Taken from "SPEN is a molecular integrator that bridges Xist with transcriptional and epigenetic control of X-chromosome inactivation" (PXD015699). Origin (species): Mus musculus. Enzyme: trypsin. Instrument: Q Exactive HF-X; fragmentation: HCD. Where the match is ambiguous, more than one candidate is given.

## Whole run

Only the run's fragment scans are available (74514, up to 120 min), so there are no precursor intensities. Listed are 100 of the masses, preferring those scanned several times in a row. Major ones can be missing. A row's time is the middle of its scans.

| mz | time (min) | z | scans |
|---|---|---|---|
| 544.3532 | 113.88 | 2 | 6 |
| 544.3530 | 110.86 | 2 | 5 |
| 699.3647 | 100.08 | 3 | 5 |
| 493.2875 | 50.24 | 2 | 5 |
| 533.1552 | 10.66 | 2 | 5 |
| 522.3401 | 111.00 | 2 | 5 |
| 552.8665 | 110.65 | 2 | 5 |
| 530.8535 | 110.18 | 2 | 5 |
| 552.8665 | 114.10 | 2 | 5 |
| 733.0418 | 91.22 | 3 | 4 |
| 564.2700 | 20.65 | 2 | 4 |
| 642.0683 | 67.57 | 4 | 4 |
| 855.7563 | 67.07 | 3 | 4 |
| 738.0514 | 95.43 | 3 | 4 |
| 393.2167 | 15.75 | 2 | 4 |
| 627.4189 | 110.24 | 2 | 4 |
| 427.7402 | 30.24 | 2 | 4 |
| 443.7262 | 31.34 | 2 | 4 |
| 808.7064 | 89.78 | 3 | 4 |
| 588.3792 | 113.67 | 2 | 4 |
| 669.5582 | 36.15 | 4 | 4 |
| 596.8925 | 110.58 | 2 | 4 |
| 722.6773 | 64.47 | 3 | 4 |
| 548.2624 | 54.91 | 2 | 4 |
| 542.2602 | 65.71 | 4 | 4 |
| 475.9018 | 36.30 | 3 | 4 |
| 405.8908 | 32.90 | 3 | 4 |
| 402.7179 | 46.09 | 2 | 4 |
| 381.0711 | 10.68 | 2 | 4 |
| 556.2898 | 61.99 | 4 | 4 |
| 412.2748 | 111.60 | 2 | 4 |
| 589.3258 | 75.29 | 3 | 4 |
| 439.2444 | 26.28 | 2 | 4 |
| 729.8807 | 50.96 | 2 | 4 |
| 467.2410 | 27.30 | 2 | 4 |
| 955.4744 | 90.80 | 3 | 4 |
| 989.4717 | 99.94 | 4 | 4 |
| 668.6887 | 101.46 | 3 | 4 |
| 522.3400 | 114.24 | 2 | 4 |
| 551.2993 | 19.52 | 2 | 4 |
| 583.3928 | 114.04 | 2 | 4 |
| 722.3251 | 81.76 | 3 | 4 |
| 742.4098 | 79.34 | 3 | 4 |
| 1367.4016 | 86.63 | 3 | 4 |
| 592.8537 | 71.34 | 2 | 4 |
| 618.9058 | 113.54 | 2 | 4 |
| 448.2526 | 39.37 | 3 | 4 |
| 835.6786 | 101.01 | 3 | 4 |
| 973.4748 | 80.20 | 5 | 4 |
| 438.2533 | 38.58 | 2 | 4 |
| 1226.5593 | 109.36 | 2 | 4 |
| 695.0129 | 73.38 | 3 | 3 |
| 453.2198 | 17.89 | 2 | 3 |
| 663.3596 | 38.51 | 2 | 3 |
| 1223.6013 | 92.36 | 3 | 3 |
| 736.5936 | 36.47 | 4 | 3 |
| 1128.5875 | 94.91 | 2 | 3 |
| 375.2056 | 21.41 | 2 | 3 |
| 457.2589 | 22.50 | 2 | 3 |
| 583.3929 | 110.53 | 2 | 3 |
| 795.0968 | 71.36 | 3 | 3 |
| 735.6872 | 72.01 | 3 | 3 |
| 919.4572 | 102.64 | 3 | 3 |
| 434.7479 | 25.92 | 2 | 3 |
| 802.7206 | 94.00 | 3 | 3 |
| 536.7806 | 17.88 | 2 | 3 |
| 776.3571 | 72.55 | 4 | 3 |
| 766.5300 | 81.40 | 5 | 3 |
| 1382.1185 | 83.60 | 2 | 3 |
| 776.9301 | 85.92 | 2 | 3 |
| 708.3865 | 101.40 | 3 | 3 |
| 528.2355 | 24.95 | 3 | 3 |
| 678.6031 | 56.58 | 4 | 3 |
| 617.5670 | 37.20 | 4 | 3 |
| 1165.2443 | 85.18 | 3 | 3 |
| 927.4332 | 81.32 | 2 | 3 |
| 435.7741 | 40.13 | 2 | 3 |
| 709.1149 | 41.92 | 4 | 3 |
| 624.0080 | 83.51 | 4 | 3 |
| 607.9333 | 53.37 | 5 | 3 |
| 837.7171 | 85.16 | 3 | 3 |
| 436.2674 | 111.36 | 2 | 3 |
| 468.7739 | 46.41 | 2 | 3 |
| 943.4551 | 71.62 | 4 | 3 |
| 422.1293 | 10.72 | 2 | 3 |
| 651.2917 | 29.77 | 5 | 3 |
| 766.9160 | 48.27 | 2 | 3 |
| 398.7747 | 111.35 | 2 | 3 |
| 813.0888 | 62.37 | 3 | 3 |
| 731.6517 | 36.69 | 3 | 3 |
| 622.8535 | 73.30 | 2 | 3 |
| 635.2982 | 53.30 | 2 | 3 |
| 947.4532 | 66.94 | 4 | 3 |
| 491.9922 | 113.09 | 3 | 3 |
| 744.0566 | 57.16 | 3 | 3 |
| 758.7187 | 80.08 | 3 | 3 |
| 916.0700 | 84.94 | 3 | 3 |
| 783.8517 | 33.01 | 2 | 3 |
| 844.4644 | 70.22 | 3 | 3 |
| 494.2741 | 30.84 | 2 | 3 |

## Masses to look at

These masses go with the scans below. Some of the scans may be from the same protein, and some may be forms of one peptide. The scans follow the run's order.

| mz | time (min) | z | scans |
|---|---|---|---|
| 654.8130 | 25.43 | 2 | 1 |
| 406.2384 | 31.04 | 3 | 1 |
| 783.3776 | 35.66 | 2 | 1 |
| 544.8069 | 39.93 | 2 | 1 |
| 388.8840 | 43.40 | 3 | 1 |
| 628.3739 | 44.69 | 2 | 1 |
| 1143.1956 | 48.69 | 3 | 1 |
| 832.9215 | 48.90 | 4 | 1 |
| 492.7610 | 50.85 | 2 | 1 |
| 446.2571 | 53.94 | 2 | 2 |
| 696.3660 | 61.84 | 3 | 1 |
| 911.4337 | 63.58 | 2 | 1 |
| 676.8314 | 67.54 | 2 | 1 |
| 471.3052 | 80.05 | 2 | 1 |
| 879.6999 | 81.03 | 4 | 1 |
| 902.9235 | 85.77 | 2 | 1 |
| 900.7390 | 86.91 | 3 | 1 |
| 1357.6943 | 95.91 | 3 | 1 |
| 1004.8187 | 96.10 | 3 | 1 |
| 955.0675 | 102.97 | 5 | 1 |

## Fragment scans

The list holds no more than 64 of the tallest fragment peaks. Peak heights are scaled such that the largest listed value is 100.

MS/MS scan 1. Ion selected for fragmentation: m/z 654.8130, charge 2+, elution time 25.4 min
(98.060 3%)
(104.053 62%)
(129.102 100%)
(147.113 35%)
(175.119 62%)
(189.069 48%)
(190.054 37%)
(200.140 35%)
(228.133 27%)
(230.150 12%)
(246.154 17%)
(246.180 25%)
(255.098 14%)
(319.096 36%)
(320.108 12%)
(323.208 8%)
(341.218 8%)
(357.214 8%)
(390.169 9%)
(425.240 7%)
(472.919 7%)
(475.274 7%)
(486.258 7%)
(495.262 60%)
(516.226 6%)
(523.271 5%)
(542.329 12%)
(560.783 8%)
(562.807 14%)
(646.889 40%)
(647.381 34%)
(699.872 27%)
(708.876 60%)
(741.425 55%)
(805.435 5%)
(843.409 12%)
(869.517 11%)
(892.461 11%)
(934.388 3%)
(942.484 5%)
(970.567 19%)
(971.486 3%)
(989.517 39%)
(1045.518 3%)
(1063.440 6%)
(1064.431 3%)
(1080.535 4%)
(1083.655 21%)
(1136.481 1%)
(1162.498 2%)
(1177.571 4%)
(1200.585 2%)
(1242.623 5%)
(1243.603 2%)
Proposed sequence: MGMPSGHHVEVK
Estimated confidence: 99%
Close rivals: none close
Explained peaks:
y1-H2O	129.102
immonium M	104.053
y9++	495.262
b2	189.069
y9	989.517
y1	147.113
y2	246.180
b3	320.108
y8	892.461
y10++	560.783
y3-H2O	357.214
y9-H2O++	486.258
b10	1063.440
int. PSGHH	516.226
y7	805.435
y11	1177.571
b9	934.388
b11	1162.498

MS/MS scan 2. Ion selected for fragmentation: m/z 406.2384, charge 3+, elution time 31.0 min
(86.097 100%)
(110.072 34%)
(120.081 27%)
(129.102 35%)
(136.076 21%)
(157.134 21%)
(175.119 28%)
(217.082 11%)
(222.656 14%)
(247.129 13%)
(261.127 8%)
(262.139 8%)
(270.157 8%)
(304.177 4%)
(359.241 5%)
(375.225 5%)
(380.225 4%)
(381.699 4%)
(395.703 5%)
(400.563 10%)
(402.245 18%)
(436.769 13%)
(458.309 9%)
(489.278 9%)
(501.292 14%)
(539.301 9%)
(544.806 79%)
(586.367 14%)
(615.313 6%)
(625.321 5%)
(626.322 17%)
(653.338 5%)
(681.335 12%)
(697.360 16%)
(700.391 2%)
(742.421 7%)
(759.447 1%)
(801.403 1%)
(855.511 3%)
Proposed sequence: KSELSLDRLR
Estimated confidence: 99%
Close rivals: none close
Explained peaks:
immonium L/I	86.097
y9++	544.806
y1	175.119
y3++	222.656
y8++	501.292
y7++	436.769
int. SE	217.082
precursor-NH3+++	400.563
y6-NH3	742.421
y6++	380.225
y7-NH3	855.511
y6	759.447

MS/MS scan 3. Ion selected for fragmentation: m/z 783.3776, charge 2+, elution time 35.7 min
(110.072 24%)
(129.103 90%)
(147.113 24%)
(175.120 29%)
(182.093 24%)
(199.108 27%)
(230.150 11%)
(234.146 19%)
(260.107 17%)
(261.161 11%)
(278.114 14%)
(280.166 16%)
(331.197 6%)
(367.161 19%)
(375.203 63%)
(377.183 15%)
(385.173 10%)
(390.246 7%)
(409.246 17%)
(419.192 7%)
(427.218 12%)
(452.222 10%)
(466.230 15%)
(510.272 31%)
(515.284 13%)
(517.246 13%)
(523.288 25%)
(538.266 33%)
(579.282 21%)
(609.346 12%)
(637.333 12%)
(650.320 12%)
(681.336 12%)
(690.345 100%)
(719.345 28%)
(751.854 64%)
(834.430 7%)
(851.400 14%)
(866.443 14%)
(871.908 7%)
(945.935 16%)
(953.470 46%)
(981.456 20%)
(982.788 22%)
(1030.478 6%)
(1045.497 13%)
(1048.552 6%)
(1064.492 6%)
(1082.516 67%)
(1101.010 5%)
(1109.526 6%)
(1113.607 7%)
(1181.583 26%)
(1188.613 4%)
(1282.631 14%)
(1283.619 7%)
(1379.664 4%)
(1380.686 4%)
Proposed sequence: ADPTVESEEAFKSR
Estimated confidence: 99%
Close rivals: none close
Explained peaks:
y12++	690.345
y9	1082.516
y8	953.470
y1	175.120
y10	1181.583
b4-H2O	367.161
b5-H2O	466.230
y11	1282.631
y7	866.443
y12-H2O++	681.336
int. PTVE	427.218
b4	385.173
y3	390.246

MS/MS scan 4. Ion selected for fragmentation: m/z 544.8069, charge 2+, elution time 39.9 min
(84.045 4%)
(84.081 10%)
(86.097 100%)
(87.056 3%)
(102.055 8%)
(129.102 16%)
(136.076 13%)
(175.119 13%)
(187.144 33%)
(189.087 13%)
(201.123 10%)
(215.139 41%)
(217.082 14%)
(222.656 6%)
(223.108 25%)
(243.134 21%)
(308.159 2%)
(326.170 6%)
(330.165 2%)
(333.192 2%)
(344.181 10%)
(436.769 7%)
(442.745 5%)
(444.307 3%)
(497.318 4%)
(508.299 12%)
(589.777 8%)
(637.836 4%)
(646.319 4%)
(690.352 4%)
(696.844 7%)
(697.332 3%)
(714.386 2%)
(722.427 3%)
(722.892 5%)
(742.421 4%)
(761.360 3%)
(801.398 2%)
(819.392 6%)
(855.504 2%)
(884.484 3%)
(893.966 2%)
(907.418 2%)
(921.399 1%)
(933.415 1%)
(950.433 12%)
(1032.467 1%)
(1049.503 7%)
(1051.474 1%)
Proposed sequence: SELSLDRLR
Estimated confidence: 98%
Close rivals: none close
Explained peaks:
immonium L/I	86.097
b2	217.082
y1	175.119
a2	189.087
immonium E	102.055
y7++	436.769
y6-NH3	742.421
immonium E-H2O	84.045
y3	444.307
y7-NH3	855.504
b3	330.165

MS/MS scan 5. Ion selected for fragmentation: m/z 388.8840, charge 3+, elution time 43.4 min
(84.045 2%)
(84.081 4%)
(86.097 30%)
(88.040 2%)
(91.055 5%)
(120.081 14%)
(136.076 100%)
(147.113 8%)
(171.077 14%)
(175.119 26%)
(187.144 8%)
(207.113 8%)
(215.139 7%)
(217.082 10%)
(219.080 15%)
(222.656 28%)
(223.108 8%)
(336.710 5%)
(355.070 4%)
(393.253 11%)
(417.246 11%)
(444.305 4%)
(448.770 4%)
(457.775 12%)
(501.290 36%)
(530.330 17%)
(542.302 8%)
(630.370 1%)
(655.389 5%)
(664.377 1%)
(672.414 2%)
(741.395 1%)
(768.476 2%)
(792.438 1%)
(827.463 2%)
Proposed sequence: YSEILDLRR
Estimated confidence: 99%
Close rivals: none close
Explained peaks:
immonium Y	136.076
y8++	501.290
immonium L/I	86.097
y3++	222.656
y1	175.119
y7++	457.775
y6++	393.253
int. SE	217.082
a2	223.108
y4-NH3	542.302
y5-NH3	655.389
y5++	336.710
y3	444.305
y7-H2O++	448.770
immonium E-H2O	84.045
y5	672.414
y6-NH3	768.476
immonium D	88.040

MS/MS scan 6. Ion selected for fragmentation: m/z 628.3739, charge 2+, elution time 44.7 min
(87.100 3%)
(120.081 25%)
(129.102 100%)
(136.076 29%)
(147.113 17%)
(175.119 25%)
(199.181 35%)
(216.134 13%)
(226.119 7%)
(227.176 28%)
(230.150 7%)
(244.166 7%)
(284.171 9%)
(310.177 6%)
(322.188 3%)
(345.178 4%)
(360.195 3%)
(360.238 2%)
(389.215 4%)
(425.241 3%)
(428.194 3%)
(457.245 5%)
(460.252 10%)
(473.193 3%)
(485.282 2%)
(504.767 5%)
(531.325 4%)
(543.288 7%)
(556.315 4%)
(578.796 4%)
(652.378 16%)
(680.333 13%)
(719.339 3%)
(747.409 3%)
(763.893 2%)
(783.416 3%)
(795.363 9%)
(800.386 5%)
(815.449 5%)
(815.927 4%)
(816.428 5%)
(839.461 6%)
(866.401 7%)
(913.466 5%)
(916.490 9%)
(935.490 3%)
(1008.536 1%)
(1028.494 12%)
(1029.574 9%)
Proposed sequence: LIITYPATVHK
Estimated confidence: 99%
Close rivals: none close
Explained peaks:
y1-H2O	129.102
a2	199.181
immonium Y	136.076
b2	227.176
y1	147.113
y6	652.378
y2	284.171
y9	1029.574
y8	916.490
y7	815.449
Likely interfering peptide: TKDIEDVFYK/2 at m/z 629.32, with b2 230.150, y2 310.177, b3 345.178, y3 457.245, y4 556.315, y6 800.386, y7 913.466, y8 1028.494

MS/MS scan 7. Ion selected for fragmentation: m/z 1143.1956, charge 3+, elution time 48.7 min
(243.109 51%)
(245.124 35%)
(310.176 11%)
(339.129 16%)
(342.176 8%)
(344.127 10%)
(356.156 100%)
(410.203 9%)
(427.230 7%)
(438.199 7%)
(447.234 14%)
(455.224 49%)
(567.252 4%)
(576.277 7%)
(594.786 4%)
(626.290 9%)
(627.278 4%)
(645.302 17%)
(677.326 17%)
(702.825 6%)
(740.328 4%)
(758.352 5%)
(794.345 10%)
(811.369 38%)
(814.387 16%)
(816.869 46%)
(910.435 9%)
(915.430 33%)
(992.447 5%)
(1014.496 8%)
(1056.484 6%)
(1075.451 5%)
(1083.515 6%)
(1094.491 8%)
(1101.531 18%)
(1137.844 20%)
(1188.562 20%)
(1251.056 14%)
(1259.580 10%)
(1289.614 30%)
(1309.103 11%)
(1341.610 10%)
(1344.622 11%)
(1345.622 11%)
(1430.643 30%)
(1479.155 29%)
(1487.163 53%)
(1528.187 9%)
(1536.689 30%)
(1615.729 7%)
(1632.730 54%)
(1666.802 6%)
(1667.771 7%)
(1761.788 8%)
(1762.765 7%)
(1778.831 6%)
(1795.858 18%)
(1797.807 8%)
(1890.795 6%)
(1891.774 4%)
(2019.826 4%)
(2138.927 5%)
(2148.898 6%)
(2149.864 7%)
Proposed sequence: (+42.01)-ANQVNGNAVQLKEEEEPMDTSSVTHTEHYK
Estimated confidence: 99%
Close rivals: none close
Explained peaks:
b3	356.156
y14	1632.730
y26++	1487.163
int. NQ	243.109
b4	455.224
y14++	816.869
b8	811.369
y7	915.430
y11	1289.614
y10	1188.562
b16	1795.858
y9	1101.531
y11++	645.302
y5	677.326
b3-NH3	339.129
y6	814.387
y21-NH3++	1251.056
y3	447.234
y23++	1344.622
y22++	1309.103
y2	310.176
b8-NH3	794.345
int. PMD	344.127
y21++	1259.580
y27-NH3++	1528.187
b6	626.290
b9	910.435
y8	1014.496
y15	1761.788
int. NQV	342.176
a4	427.230
y4	576.277
b4-NH3	438.199
b16-NH3	1778.831
b15	1666.802
y12++	702.825
y16	1890.795
y18	2148.898
y9-H2O	1083.515
b7	740.328
y10++	594.786

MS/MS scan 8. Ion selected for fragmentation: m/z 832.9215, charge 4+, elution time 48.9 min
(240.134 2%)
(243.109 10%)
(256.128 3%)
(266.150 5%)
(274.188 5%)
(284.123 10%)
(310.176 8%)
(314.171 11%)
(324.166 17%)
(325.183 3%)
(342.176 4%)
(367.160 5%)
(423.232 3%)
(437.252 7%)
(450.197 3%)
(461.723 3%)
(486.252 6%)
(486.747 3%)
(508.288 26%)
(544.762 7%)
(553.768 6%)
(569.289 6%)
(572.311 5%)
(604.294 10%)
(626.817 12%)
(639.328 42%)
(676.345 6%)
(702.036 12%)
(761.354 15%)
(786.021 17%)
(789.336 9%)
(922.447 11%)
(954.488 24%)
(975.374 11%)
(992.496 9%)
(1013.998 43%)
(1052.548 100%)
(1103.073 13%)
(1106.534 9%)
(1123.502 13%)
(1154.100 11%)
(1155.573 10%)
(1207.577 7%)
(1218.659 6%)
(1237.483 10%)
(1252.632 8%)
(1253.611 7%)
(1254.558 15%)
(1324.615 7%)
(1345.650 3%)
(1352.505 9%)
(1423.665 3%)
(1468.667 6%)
Proposed sequence: SHVLAMPGETTTPVQGSNRLPPSPLSSSTSHR
Estimated confidence: 90%
Close rivals: none close
Explained peaks:
y20++	1052.548
b6	639.328
b5	508.288
y18++	954.488
b3	324.166
y7	761.354
y21++	1103.073
y20+++	702.036
y12++	626.817
b9	922.447
b12-H2O++	604.294
int. PGE	284.123
y11	1155.573
b11-H2O	1106.534
y12	1252.632
b4	437.252
b12-H2O	1207.577
y9++	486.252
int. PSPLSS	569.289
b11-H2O++	553.768
b9++	461.723

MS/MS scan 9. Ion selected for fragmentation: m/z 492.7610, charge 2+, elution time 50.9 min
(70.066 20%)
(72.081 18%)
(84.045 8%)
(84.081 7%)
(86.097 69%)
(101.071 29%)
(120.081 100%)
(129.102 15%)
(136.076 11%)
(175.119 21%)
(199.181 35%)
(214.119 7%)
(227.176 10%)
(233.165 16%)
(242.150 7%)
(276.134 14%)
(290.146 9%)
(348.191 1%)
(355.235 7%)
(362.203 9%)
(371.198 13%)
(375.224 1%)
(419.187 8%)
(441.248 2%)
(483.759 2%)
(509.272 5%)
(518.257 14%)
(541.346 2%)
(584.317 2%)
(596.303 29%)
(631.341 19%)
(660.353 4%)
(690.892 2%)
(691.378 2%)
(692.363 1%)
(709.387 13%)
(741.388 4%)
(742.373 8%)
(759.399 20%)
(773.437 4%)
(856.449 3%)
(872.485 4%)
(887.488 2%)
Proposed sequence: GAFLSFSQK
Estimated confidence: 99%
Close rivals: none close
Explained peaks:
immonium F	120.081
immonium L/I	86.097
y5	596.303
a2	101.071
y1-H2O	129.102
b3	276.134
y6	709.387
y3	362.203
immonium Q-NH3	84.045
immonium K-NH3	84.081
y4	509.272
y7	856.449
precursor-H2O++	483.759
y6-H2O	691.378
y6-NH3	692.363
int. FLS	348.191
Likely interfering peptide: LLQLVEDR/2 at m/z 493.29, with y1 175.119, b2 227.176, y2 290.146, b3 355.235, y3 419.187, y4 518.257, y5 631.341, y6 759.399, y7 872.485

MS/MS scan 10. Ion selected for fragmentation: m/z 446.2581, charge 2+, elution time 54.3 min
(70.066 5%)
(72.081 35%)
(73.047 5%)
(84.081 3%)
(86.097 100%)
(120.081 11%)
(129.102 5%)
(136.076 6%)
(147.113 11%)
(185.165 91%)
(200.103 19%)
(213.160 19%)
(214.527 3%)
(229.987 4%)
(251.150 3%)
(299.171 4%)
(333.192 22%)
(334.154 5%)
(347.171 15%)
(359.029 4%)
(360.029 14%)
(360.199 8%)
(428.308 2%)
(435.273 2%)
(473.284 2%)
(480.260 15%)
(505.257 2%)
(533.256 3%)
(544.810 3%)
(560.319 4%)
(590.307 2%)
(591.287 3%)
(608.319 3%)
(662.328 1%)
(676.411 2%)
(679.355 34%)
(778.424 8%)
Proposed sequence: LVAQFWK
Estimated confidence: 99%
Close rivals: none close
Explained peaks:
immonium L/I	86.097
a2	185.165
immonium V	72.081
y5	679.355
y2	333.192
b2	213.160
int. AQ	200.103
int. AQF	347.171
y3	480.260
immonium F	120.081
y1	147.113
y6	778.424
int. FW	334.154
y1-H2O	129.102
int. VAQ	299.171
y4-NH3	591.287
immonium K-NH3	84.081
y4	608.319
y4-H2O	590.307
y5-NH3	662.328
Likely interfering peptide: ALIHLAGVSLGQR/3 at m/z 445.60, with y3 360.199, b4 435.273, y4 473.284, y5 560.319, b7 676.411

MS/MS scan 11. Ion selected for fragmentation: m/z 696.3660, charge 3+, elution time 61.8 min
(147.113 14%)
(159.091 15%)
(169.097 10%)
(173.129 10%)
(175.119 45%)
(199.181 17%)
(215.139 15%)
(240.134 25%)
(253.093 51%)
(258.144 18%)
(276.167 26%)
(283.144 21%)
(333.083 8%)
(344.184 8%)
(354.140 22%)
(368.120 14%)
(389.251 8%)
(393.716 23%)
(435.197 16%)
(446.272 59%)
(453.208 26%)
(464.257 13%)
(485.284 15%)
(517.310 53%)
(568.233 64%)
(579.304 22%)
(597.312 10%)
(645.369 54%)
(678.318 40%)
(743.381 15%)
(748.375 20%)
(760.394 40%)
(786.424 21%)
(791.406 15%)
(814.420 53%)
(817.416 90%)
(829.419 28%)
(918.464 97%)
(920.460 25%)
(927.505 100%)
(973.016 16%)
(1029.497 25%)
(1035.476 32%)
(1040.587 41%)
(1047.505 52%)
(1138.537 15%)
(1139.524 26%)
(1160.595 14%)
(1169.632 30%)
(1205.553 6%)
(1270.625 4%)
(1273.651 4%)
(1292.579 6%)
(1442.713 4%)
Proposed sequence: AAGPDRFVLLETGDQAGITR
Estimated confidence: 99%
Close rivals: none close
Explained peaks:
b9	927.505
y9	918.464
y8	817.416
y4	446.272
y6	645.369
b8	814.420
y5	517.310
y10	1047.505
y1	175.119
b10	1040.587
y7	760.394
b11	1169.632
y2	276.167
y10-H2O	1029.497
a8	786.424
y18++	973.016
int. IT	215.139
y11	1160.595
b9++	464.257
y3	389.251
int. LET	344.184

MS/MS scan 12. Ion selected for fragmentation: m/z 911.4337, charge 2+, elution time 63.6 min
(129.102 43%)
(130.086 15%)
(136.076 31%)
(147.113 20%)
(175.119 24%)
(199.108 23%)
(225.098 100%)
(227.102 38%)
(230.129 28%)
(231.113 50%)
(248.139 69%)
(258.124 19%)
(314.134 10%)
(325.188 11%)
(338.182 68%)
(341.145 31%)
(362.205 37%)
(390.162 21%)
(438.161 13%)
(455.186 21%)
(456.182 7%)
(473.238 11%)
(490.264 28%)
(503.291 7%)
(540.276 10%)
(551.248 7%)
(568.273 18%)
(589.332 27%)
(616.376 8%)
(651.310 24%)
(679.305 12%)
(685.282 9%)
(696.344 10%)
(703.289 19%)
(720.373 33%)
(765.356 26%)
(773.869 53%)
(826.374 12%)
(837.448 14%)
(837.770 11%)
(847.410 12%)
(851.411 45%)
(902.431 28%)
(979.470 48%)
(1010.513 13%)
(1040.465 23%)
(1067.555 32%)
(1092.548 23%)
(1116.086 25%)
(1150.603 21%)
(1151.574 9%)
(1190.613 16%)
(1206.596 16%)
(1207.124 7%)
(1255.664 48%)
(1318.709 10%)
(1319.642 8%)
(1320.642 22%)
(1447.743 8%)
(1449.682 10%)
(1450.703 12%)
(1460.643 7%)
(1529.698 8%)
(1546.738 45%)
Proposed sequence: QFPENNLQMMVQSGAK
Estimated confidence: 99%
Close rivals: none close
Explained peaks:
a2	248.139
y14++	773.869
y9	979.470
y8	851.411
y14	1546.738
y1-H2O	129.102
int. PE	227.102
y4	362.205
y7	720.373
int. PEN	341.145
precursor-H2O++	902.431
y5	490.264
y6	589.332
y14-NH3++	765.356
y10	1092.548
int. PE-CO	199.108
y12	1320.642
int. PENN	455.186
y1	147.113
b2-H2O	258.124
int. PENNL	568.273
y11	1206.596
y1-NH3	130.086
b7-NH3	826.374
y15++	847.410
y5-NH3	473.238
y13	1449.682
b13-H2O	1529.698

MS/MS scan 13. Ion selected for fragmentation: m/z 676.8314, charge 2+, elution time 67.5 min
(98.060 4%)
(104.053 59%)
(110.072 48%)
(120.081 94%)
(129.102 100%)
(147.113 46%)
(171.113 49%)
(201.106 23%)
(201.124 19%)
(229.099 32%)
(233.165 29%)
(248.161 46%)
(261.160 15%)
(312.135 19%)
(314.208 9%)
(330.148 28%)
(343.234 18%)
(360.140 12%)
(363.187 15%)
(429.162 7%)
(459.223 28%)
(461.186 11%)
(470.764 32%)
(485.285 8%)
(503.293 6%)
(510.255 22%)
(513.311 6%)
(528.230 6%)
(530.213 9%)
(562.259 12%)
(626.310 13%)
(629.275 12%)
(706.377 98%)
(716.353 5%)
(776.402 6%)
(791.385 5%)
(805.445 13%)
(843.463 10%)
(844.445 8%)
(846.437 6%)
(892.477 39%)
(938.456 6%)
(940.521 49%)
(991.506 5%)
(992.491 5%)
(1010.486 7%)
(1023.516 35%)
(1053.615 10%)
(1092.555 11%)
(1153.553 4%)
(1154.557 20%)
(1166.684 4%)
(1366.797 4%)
Proposed sequence: TPMMSVPVFDTK
Estimated confidence: 99%
Close rivals: none close
Explained peaks:
y1-H2O	129.102
y6	706.377
immonium F	120.081
immonium M	104.053
a2	171.113
y2	248.161
y1	147.113
y8	892.477
y9	1023.516
int. PM	229.099
int. PVFD	459.223
b3	330.148
int. PM-CO	201.106
y4	510.255
y10	1154.557
b3-H2O	312.135
y3	363.187
y7	805.445
y11++	626.310
int. PMM	360.140
b6-H2O	629.275
b4	461.186
b5-H2O	530.213

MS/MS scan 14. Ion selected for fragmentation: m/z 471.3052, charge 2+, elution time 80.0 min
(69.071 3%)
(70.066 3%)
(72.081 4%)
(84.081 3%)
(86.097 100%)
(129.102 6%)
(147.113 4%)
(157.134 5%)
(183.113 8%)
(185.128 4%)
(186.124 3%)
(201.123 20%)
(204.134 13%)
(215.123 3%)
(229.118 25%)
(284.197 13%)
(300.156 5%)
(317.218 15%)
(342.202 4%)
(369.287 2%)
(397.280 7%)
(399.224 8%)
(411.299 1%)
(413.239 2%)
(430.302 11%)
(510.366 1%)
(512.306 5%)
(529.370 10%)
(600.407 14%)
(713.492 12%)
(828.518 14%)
Proposed sequence: IDLAVLLGK
Estimated confidence: 99%
Close rivals: none close
Explained peaks:
immonium L/I	86.097
b2	229.118
a2	201.123
y3	317.218
y8	828.518
y6	600.407
y2	204.134
int. LAV	284.197
y7	713.492
y4	430.302
y5	529.370
int. DLAV	399.224
int. LAVL	397.280
y1-H2O	129.102
int. DLA	300.156
b5	512.306
int. LA-CO	157.134
int. LA	185.128
y1	147.113
immonium V	72.081
b3	342.202
immonium K-NH3	84.081
y2-H2O	186.124
b4	413.239

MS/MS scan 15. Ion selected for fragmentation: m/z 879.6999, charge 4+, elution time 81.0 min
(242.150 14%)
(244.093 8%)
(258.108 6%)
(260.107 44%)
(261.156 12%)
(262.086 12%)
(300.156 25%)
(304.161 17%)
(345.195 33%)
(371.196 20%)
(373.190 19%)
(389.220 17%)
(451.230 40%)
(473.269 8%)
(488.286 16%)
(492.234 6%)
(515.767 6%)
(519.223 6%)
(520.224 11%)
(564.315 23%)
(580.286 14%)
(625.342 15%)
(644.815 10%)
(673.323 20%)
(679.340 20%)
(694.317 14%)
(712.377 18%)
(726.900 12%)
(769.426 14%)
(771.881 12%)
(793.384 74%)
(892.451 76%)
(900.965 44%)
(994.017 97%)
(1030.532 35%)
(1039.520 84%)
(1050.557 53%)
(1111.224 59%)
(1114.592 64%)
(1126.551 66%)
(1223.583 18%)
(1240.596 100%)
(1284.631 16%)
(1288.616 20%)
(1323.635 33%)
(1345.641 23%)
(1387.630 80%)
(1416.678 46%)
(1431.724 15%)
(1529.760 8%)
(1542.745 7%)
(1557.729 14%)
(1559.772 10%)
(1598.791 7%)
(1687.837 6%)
Proposed sequence: AIDALREFNEEGALSVLQQFKESDLSHVQNK
Estimated confidence: 99%
Close rivals: none close
Explained peaks:
y17++	994.017
y15-NH3++	892.451
y20++	1114.592
y29+++	1111.224
y18++	1050.557
b13	1416.678
y15++	900.965
b9	1030.532
b3	300.156
b12	1345.641
b4	371.196
b12++	673.323
b11	1288.616
y6	712.377
y3	389.220
y4	488.286
y5	625.342
y12	1431.724
int. LQ	242.150
b10++	580.286
b7	769.426
y2	261.156
y13-NH3++	771.881
b11++	644.815
y13	1559.772
int. NE	244.093
b14	1529.760
y13-NH3	1542.745
b15-H2O	1598.791
y14	1687.837
b9++	515.767
int. EGA	258.108

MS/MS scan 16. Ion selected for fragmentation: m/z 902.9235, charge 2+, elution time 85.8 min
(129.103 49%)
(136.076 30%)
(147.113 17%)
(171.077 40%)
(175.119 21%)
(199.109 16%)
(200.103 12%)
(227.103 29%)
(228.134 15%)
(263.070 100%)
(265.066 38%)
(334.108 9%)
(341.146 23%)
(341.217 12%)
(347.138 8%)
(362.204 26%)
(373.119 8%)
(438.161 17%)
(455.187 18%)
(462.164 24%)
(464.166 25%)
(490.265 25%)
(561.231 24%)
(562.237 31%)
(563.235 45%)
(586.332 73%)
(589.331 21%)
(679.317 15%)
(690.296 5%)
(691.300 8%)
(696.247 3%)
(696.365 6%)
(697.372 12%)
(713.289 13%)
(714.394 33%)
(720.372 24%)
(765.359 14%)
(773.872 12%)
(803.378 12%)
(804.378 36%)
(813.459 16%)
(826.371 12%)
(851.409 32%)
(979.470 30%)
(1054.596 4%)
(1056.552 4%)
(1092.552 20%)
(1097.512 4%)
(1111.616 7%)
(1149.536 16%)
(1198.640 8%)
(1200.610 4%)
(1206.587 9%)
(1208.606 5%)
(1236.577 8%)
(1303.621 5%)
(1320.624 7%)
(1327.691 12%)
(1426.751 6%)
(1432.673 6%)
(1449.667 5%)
Against scan 12, the neutral mass is about 17.02 Da lighter. Shared peaks include scan 12's y7, y8, y9, y10, y11, y12, y13 and y14++.
Proposed sequence: (-17.03)-QFPENNLQMMVQSGAK
Estimated confidence: 99%
Close rivals: none close
Explained peaks:
y1-H2O	129.103
y8	851.409
y9	979.470
y4	362.204
y5	490.265
y7	720.372
int. PEN	341.146
y6	589.331
y10	1092.552
int. PENN	455.187
y1	147.113
y14-NH3++	765.359
b6	713.289
y14++	773.872
b7	826.371
y11	1206.587
y12	1320.624
y13-NH3	1432.673
y12-NH3	1303.621
y13	1449.667

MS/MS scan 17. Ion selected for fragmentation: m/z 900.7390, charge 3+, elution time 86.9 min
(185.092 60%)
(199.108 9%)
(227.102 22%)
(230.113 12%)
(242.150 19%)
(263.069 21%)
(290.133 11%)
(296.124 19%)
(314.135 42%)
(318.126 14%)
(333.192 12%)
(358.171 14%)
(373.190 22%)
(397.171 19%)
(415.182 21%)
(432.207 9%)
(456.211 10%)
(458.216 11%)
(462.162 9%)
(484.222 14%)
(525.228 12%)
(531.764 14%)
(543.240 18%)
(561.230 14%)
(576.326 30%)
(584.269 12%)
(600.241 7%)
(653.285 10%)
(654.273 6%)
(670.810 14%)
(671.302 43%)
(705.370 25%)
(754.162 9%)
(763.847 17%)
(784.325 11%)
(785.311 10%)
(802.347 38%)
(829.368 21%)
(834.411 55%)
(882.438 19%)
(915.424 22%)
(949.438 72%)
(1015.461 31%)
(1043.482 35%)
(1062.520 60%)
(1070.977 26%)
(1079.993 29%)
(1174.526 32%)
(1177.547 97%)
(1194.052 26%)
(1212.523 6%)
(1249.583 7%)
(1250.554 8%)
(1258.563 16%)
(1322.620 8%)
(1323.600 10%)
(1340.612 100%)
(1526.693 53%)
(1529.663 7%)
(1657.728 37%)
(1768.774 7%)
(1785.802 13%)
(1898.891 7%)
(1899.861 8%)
Proposed sequence: SPETQQMLQMWYDLDEESRWK
Estimated confidence: 85%
Close rivals: PSETQQMLQMWYDLDEESRWK - 10%
The peaks leave doubt about the order of one residue pair.
Explained peaks, taking the likeliest candidate:
y10	1340.612
y9	1177.547
y7	949.438
y8	1062.520
b2	185.092
y6	834.411
y11	1526.693
b6	671.302
b3	314.135
b7	802.347
y12	1657.728
b9	1043.482
b10	1174.526
y15++	1015.461
y4	576.326
y18++	1194.052
y16-NH3++	1070.977
y5	705.370
int. PE	227.102
b8	915.424
int. QML	373.190
y12++	829.368
b4	415.182
int. LQ	242.150
b3-H2O	296.124
b4-H2O	397.171
b5	543.240
y11++	763.847
y19++	1258.563
y10++	670.810
int. MW	318.126
y8++	531.764
int. TQQ	358.171
y13	1785.802
b5-H2O	525.228
y2	333.192
int. PETQQ	584.269
int. TQ	230.113
int. MW-CO	290.133
b7-H2O	784.325
int. PETQ	456.211
b6-H2O	653.285
b7-NH3	785.311
int. PE-CO	199.108
y13-NH3	1768.774
y14	1898.891
b6-NH3	654.273

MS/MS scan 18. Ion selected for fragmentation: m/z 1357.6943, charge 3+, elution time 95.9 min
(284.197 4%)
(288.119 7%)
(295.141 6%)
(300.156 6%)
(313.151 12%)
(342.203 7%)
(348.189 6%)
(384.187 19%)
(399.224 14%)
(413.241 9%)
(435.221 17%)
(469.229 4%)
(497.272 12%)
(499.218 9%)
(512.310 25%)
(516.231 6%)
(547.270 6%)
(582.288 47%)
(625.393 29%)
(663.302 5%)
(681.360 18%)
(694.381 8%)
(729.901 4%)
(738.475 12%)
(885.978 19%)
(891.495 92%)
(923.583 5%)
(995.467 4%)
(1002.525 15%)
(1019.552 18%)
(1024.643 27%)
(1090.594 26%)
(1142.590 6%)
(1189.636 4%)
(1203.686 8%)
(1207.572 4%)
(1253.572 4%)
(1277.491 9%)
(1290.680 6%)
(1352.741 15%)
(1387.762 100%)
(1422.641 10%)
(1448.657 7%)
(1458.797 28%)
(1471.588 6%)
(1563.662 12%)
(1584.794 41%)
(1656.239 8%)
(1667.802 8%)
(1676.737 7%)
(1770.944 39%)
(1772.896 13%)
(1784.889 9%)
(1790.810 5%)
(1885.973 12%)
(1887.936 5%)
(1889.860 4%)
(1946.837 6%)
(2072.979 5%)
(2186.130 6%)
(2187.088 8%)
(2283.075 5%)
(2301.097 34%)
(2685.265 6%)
Compared with scan 14, this peptide measures about 3129.47 Da heavier. The peaks in common include that scan's b3, b4 and b5.
Proposed sequence: IDLAVLLGKTPSSMENDSSNLDPSQAPSLAQPLVFSNSK
Estimated confidence: 99%
Close rivals: none close
Explained peaks:
y13	1387.762
y8	891.495
y5	582.288
y17	1770.944
b6	625.393
y14	1458.797
b10	1024.643
y10	1090.594
b5	512.310
int. PSQA	384.187
y17++	885.978
y9	1019.552
y6	681.360
y4	435.221
y9-NH3	1002.525
int. DLAV	399.224
b7	738.475
int. PSQ	313.151
y18	1885.973
int. PSLAQ	497.272
b4	413.241
y11	1203.686
y13++	694.381
b3	342.203
b21	2186.130
y3	348.189
int. DLA	300.156
int. PSQ-H2O	295.141
b9	923.583
int. LAV	284.197
y14++	729.901

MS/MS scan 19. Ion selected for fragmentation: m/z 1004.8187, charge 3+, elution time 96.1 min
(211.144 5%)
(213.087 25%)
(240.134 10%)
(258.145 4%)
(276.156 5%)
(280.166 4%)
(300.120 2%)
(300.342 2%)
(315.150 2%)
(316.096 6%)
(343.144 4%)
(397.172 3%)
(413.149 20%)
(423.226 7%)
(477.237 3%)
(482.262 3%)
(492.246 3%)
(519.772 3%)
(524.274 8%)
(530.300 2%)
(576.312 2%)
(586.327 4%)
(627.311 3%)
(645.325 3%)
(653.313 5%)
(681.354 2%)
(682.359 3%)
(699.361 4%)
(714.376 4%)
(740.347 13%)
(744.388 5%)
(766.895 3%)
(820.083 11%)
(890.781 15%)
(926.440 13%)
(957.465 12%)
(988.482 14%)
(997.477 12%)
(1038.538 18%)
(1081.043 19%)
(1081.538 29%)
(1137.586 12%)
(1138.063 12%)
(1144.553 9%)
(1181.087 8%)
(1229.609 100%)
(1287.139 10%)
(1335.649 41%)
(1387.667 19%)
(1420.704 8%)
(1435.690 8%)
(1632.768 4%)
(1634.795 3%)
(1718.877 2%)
Proposed sequence: AAPCPDPSLSVWRPDIYFASVSETFEK
Estimated confidence: 99%
Close rivals: none close
Explained peaks:
y21++	1229.609
y23++	1335.649
y18++ isotope	1081.538
int. PD	213.087
int. PCPD	413.149
y18++	1081.043
y8	926.440
y6	740.347
y9	997.477
y25+++	957.465
y19++	1137.586
b3	240.134
y22++	1287.139
y10	1144.553
y4	524.274
y25++	1435.690
y20++	1181.087
y12	1420.704
y3	423.226
int. CPD	316.096
y2	276.156
y5	653.313
b4	343.144
y2-H2O	258.145
y14	1632.768
int. PDPS	397.172
int. DPS	300.120
a4	315.150

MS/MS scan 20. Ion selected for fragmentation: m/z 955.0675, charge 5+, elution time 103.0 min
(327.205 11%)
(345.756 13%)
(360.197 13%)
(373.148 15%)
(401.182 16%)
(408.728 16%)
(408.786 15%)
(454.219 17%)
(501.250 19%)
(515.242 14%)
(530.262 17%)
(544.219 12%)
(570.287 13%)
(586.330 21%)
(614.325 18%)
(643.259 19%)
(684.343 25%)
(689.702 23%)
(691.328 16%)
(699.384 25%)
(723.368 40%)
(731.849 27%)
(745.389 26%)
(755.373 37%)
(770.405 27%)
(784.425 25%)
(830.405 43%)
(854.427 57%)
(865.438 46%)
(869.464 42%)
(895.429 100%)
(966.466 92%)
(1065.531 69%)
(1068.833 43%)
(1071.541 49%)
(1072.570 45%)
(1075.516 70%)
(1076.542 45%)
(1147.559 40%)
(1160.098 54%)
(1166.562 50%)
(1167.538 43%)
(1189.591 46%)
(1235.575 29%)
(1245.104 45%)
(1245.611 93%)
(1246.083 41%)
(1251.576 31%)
Proposed sequence: no peptide assigned

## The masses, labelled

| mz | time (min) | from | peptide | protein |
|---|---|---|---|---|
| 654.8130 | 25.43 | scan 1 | MGMPSGHHVEVK | Zc3hav1 |
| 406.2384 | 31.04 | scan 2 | KSELSLDRLR | Polr1a |
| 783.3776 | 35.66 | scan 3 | ADPTVESEEAFKSR | Morf4l2 |
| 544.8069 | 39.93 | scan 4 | SELSLDRLR | Polr1a |
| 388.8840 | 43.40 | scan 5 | YSEILDLRR | Polr1a |
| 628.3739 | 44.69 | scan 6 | LIITYPATVHK | Polr1a |
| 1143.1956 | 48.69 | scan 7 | (+42.01)-ANQVNGNAVQLKEEEEPMDTSSVTHTEHYK | Hnrnpr |
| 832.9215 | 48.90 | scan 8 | SHVLAMPGETTTPVQGSNRLPPSPLSSSTSHR | Zc3hav1 |
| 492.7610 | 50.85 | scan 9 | GAFLSFSQK | Polr1a |
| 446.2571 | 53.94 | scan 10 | LVAQFWK | Polr1a |
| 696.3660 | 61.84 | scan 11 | AAGPDRFVLLETGDQAGITR | Zc3hav1 |
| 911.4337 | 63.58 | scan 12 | QFPENNLQMMVQSGAK | Polr1a |
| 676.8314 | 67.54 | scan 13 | TPMMSVPVFDTK | Polr1a |
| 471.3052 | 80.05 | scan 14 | IDLAVLLGK | Ubap2l |
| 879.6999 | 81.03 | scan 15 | AIDALREFNEEGALSVLQQFKESDLSHVQNK | Hnrnpr |
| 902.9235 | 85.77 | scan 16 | (-17.03)-QFPENNLQMMVQSGAK | Polr1a |
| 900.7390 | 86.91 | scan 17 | SPETQQMLQMWYDLDEESRWK | Polr1a |
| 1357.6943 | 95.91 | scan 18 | IDLAVLLGKTPSSMENDSSNLDPSQAPSLAQPLVFSNSK | Ubap2l |
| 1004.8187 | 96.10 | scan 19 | AAPCPDPSLSVWRPDIYFASVSETFEK | Polr1a |
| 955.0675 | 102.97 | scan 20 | unknown | - |

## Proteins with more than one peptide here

- Scans 1, 8 and 11: 3 peptides of Zinc finger CCCH-type antiviral protein 1 (Zc3hav1, Q3UPF5). These scans cover residues 43-62, 369-380 and 516-547 of its 946 residues.
- Scans 2, 4, 5, 6, 9, 10, 12, 13, 16, 17 and 19: 10 peptides of DNA-directed RNA polymerase I subunit RPA1 (Polr1a, O35134). These scans cover residues 191-197, 223-233, 895-910, 1094-1102, 1121-1141, 1146-1172, 1191-1200, 1268-1279 and 1588-1596 of its 1717 residues.
- Scans 7 and 15: 2 peptides of Heterogeneous nuclear ribonucleoprotein Q (Hnrnpr, Q8VHM5). These scans cover residues 2-31 and 64-94 of its 632 residues.
- Scans 14 and 18: 2 peptides of Ubiquitin-associated protein 2-like (Ubap2l, Q80X50). These scans cover residues 302-340 of its 1107 residues.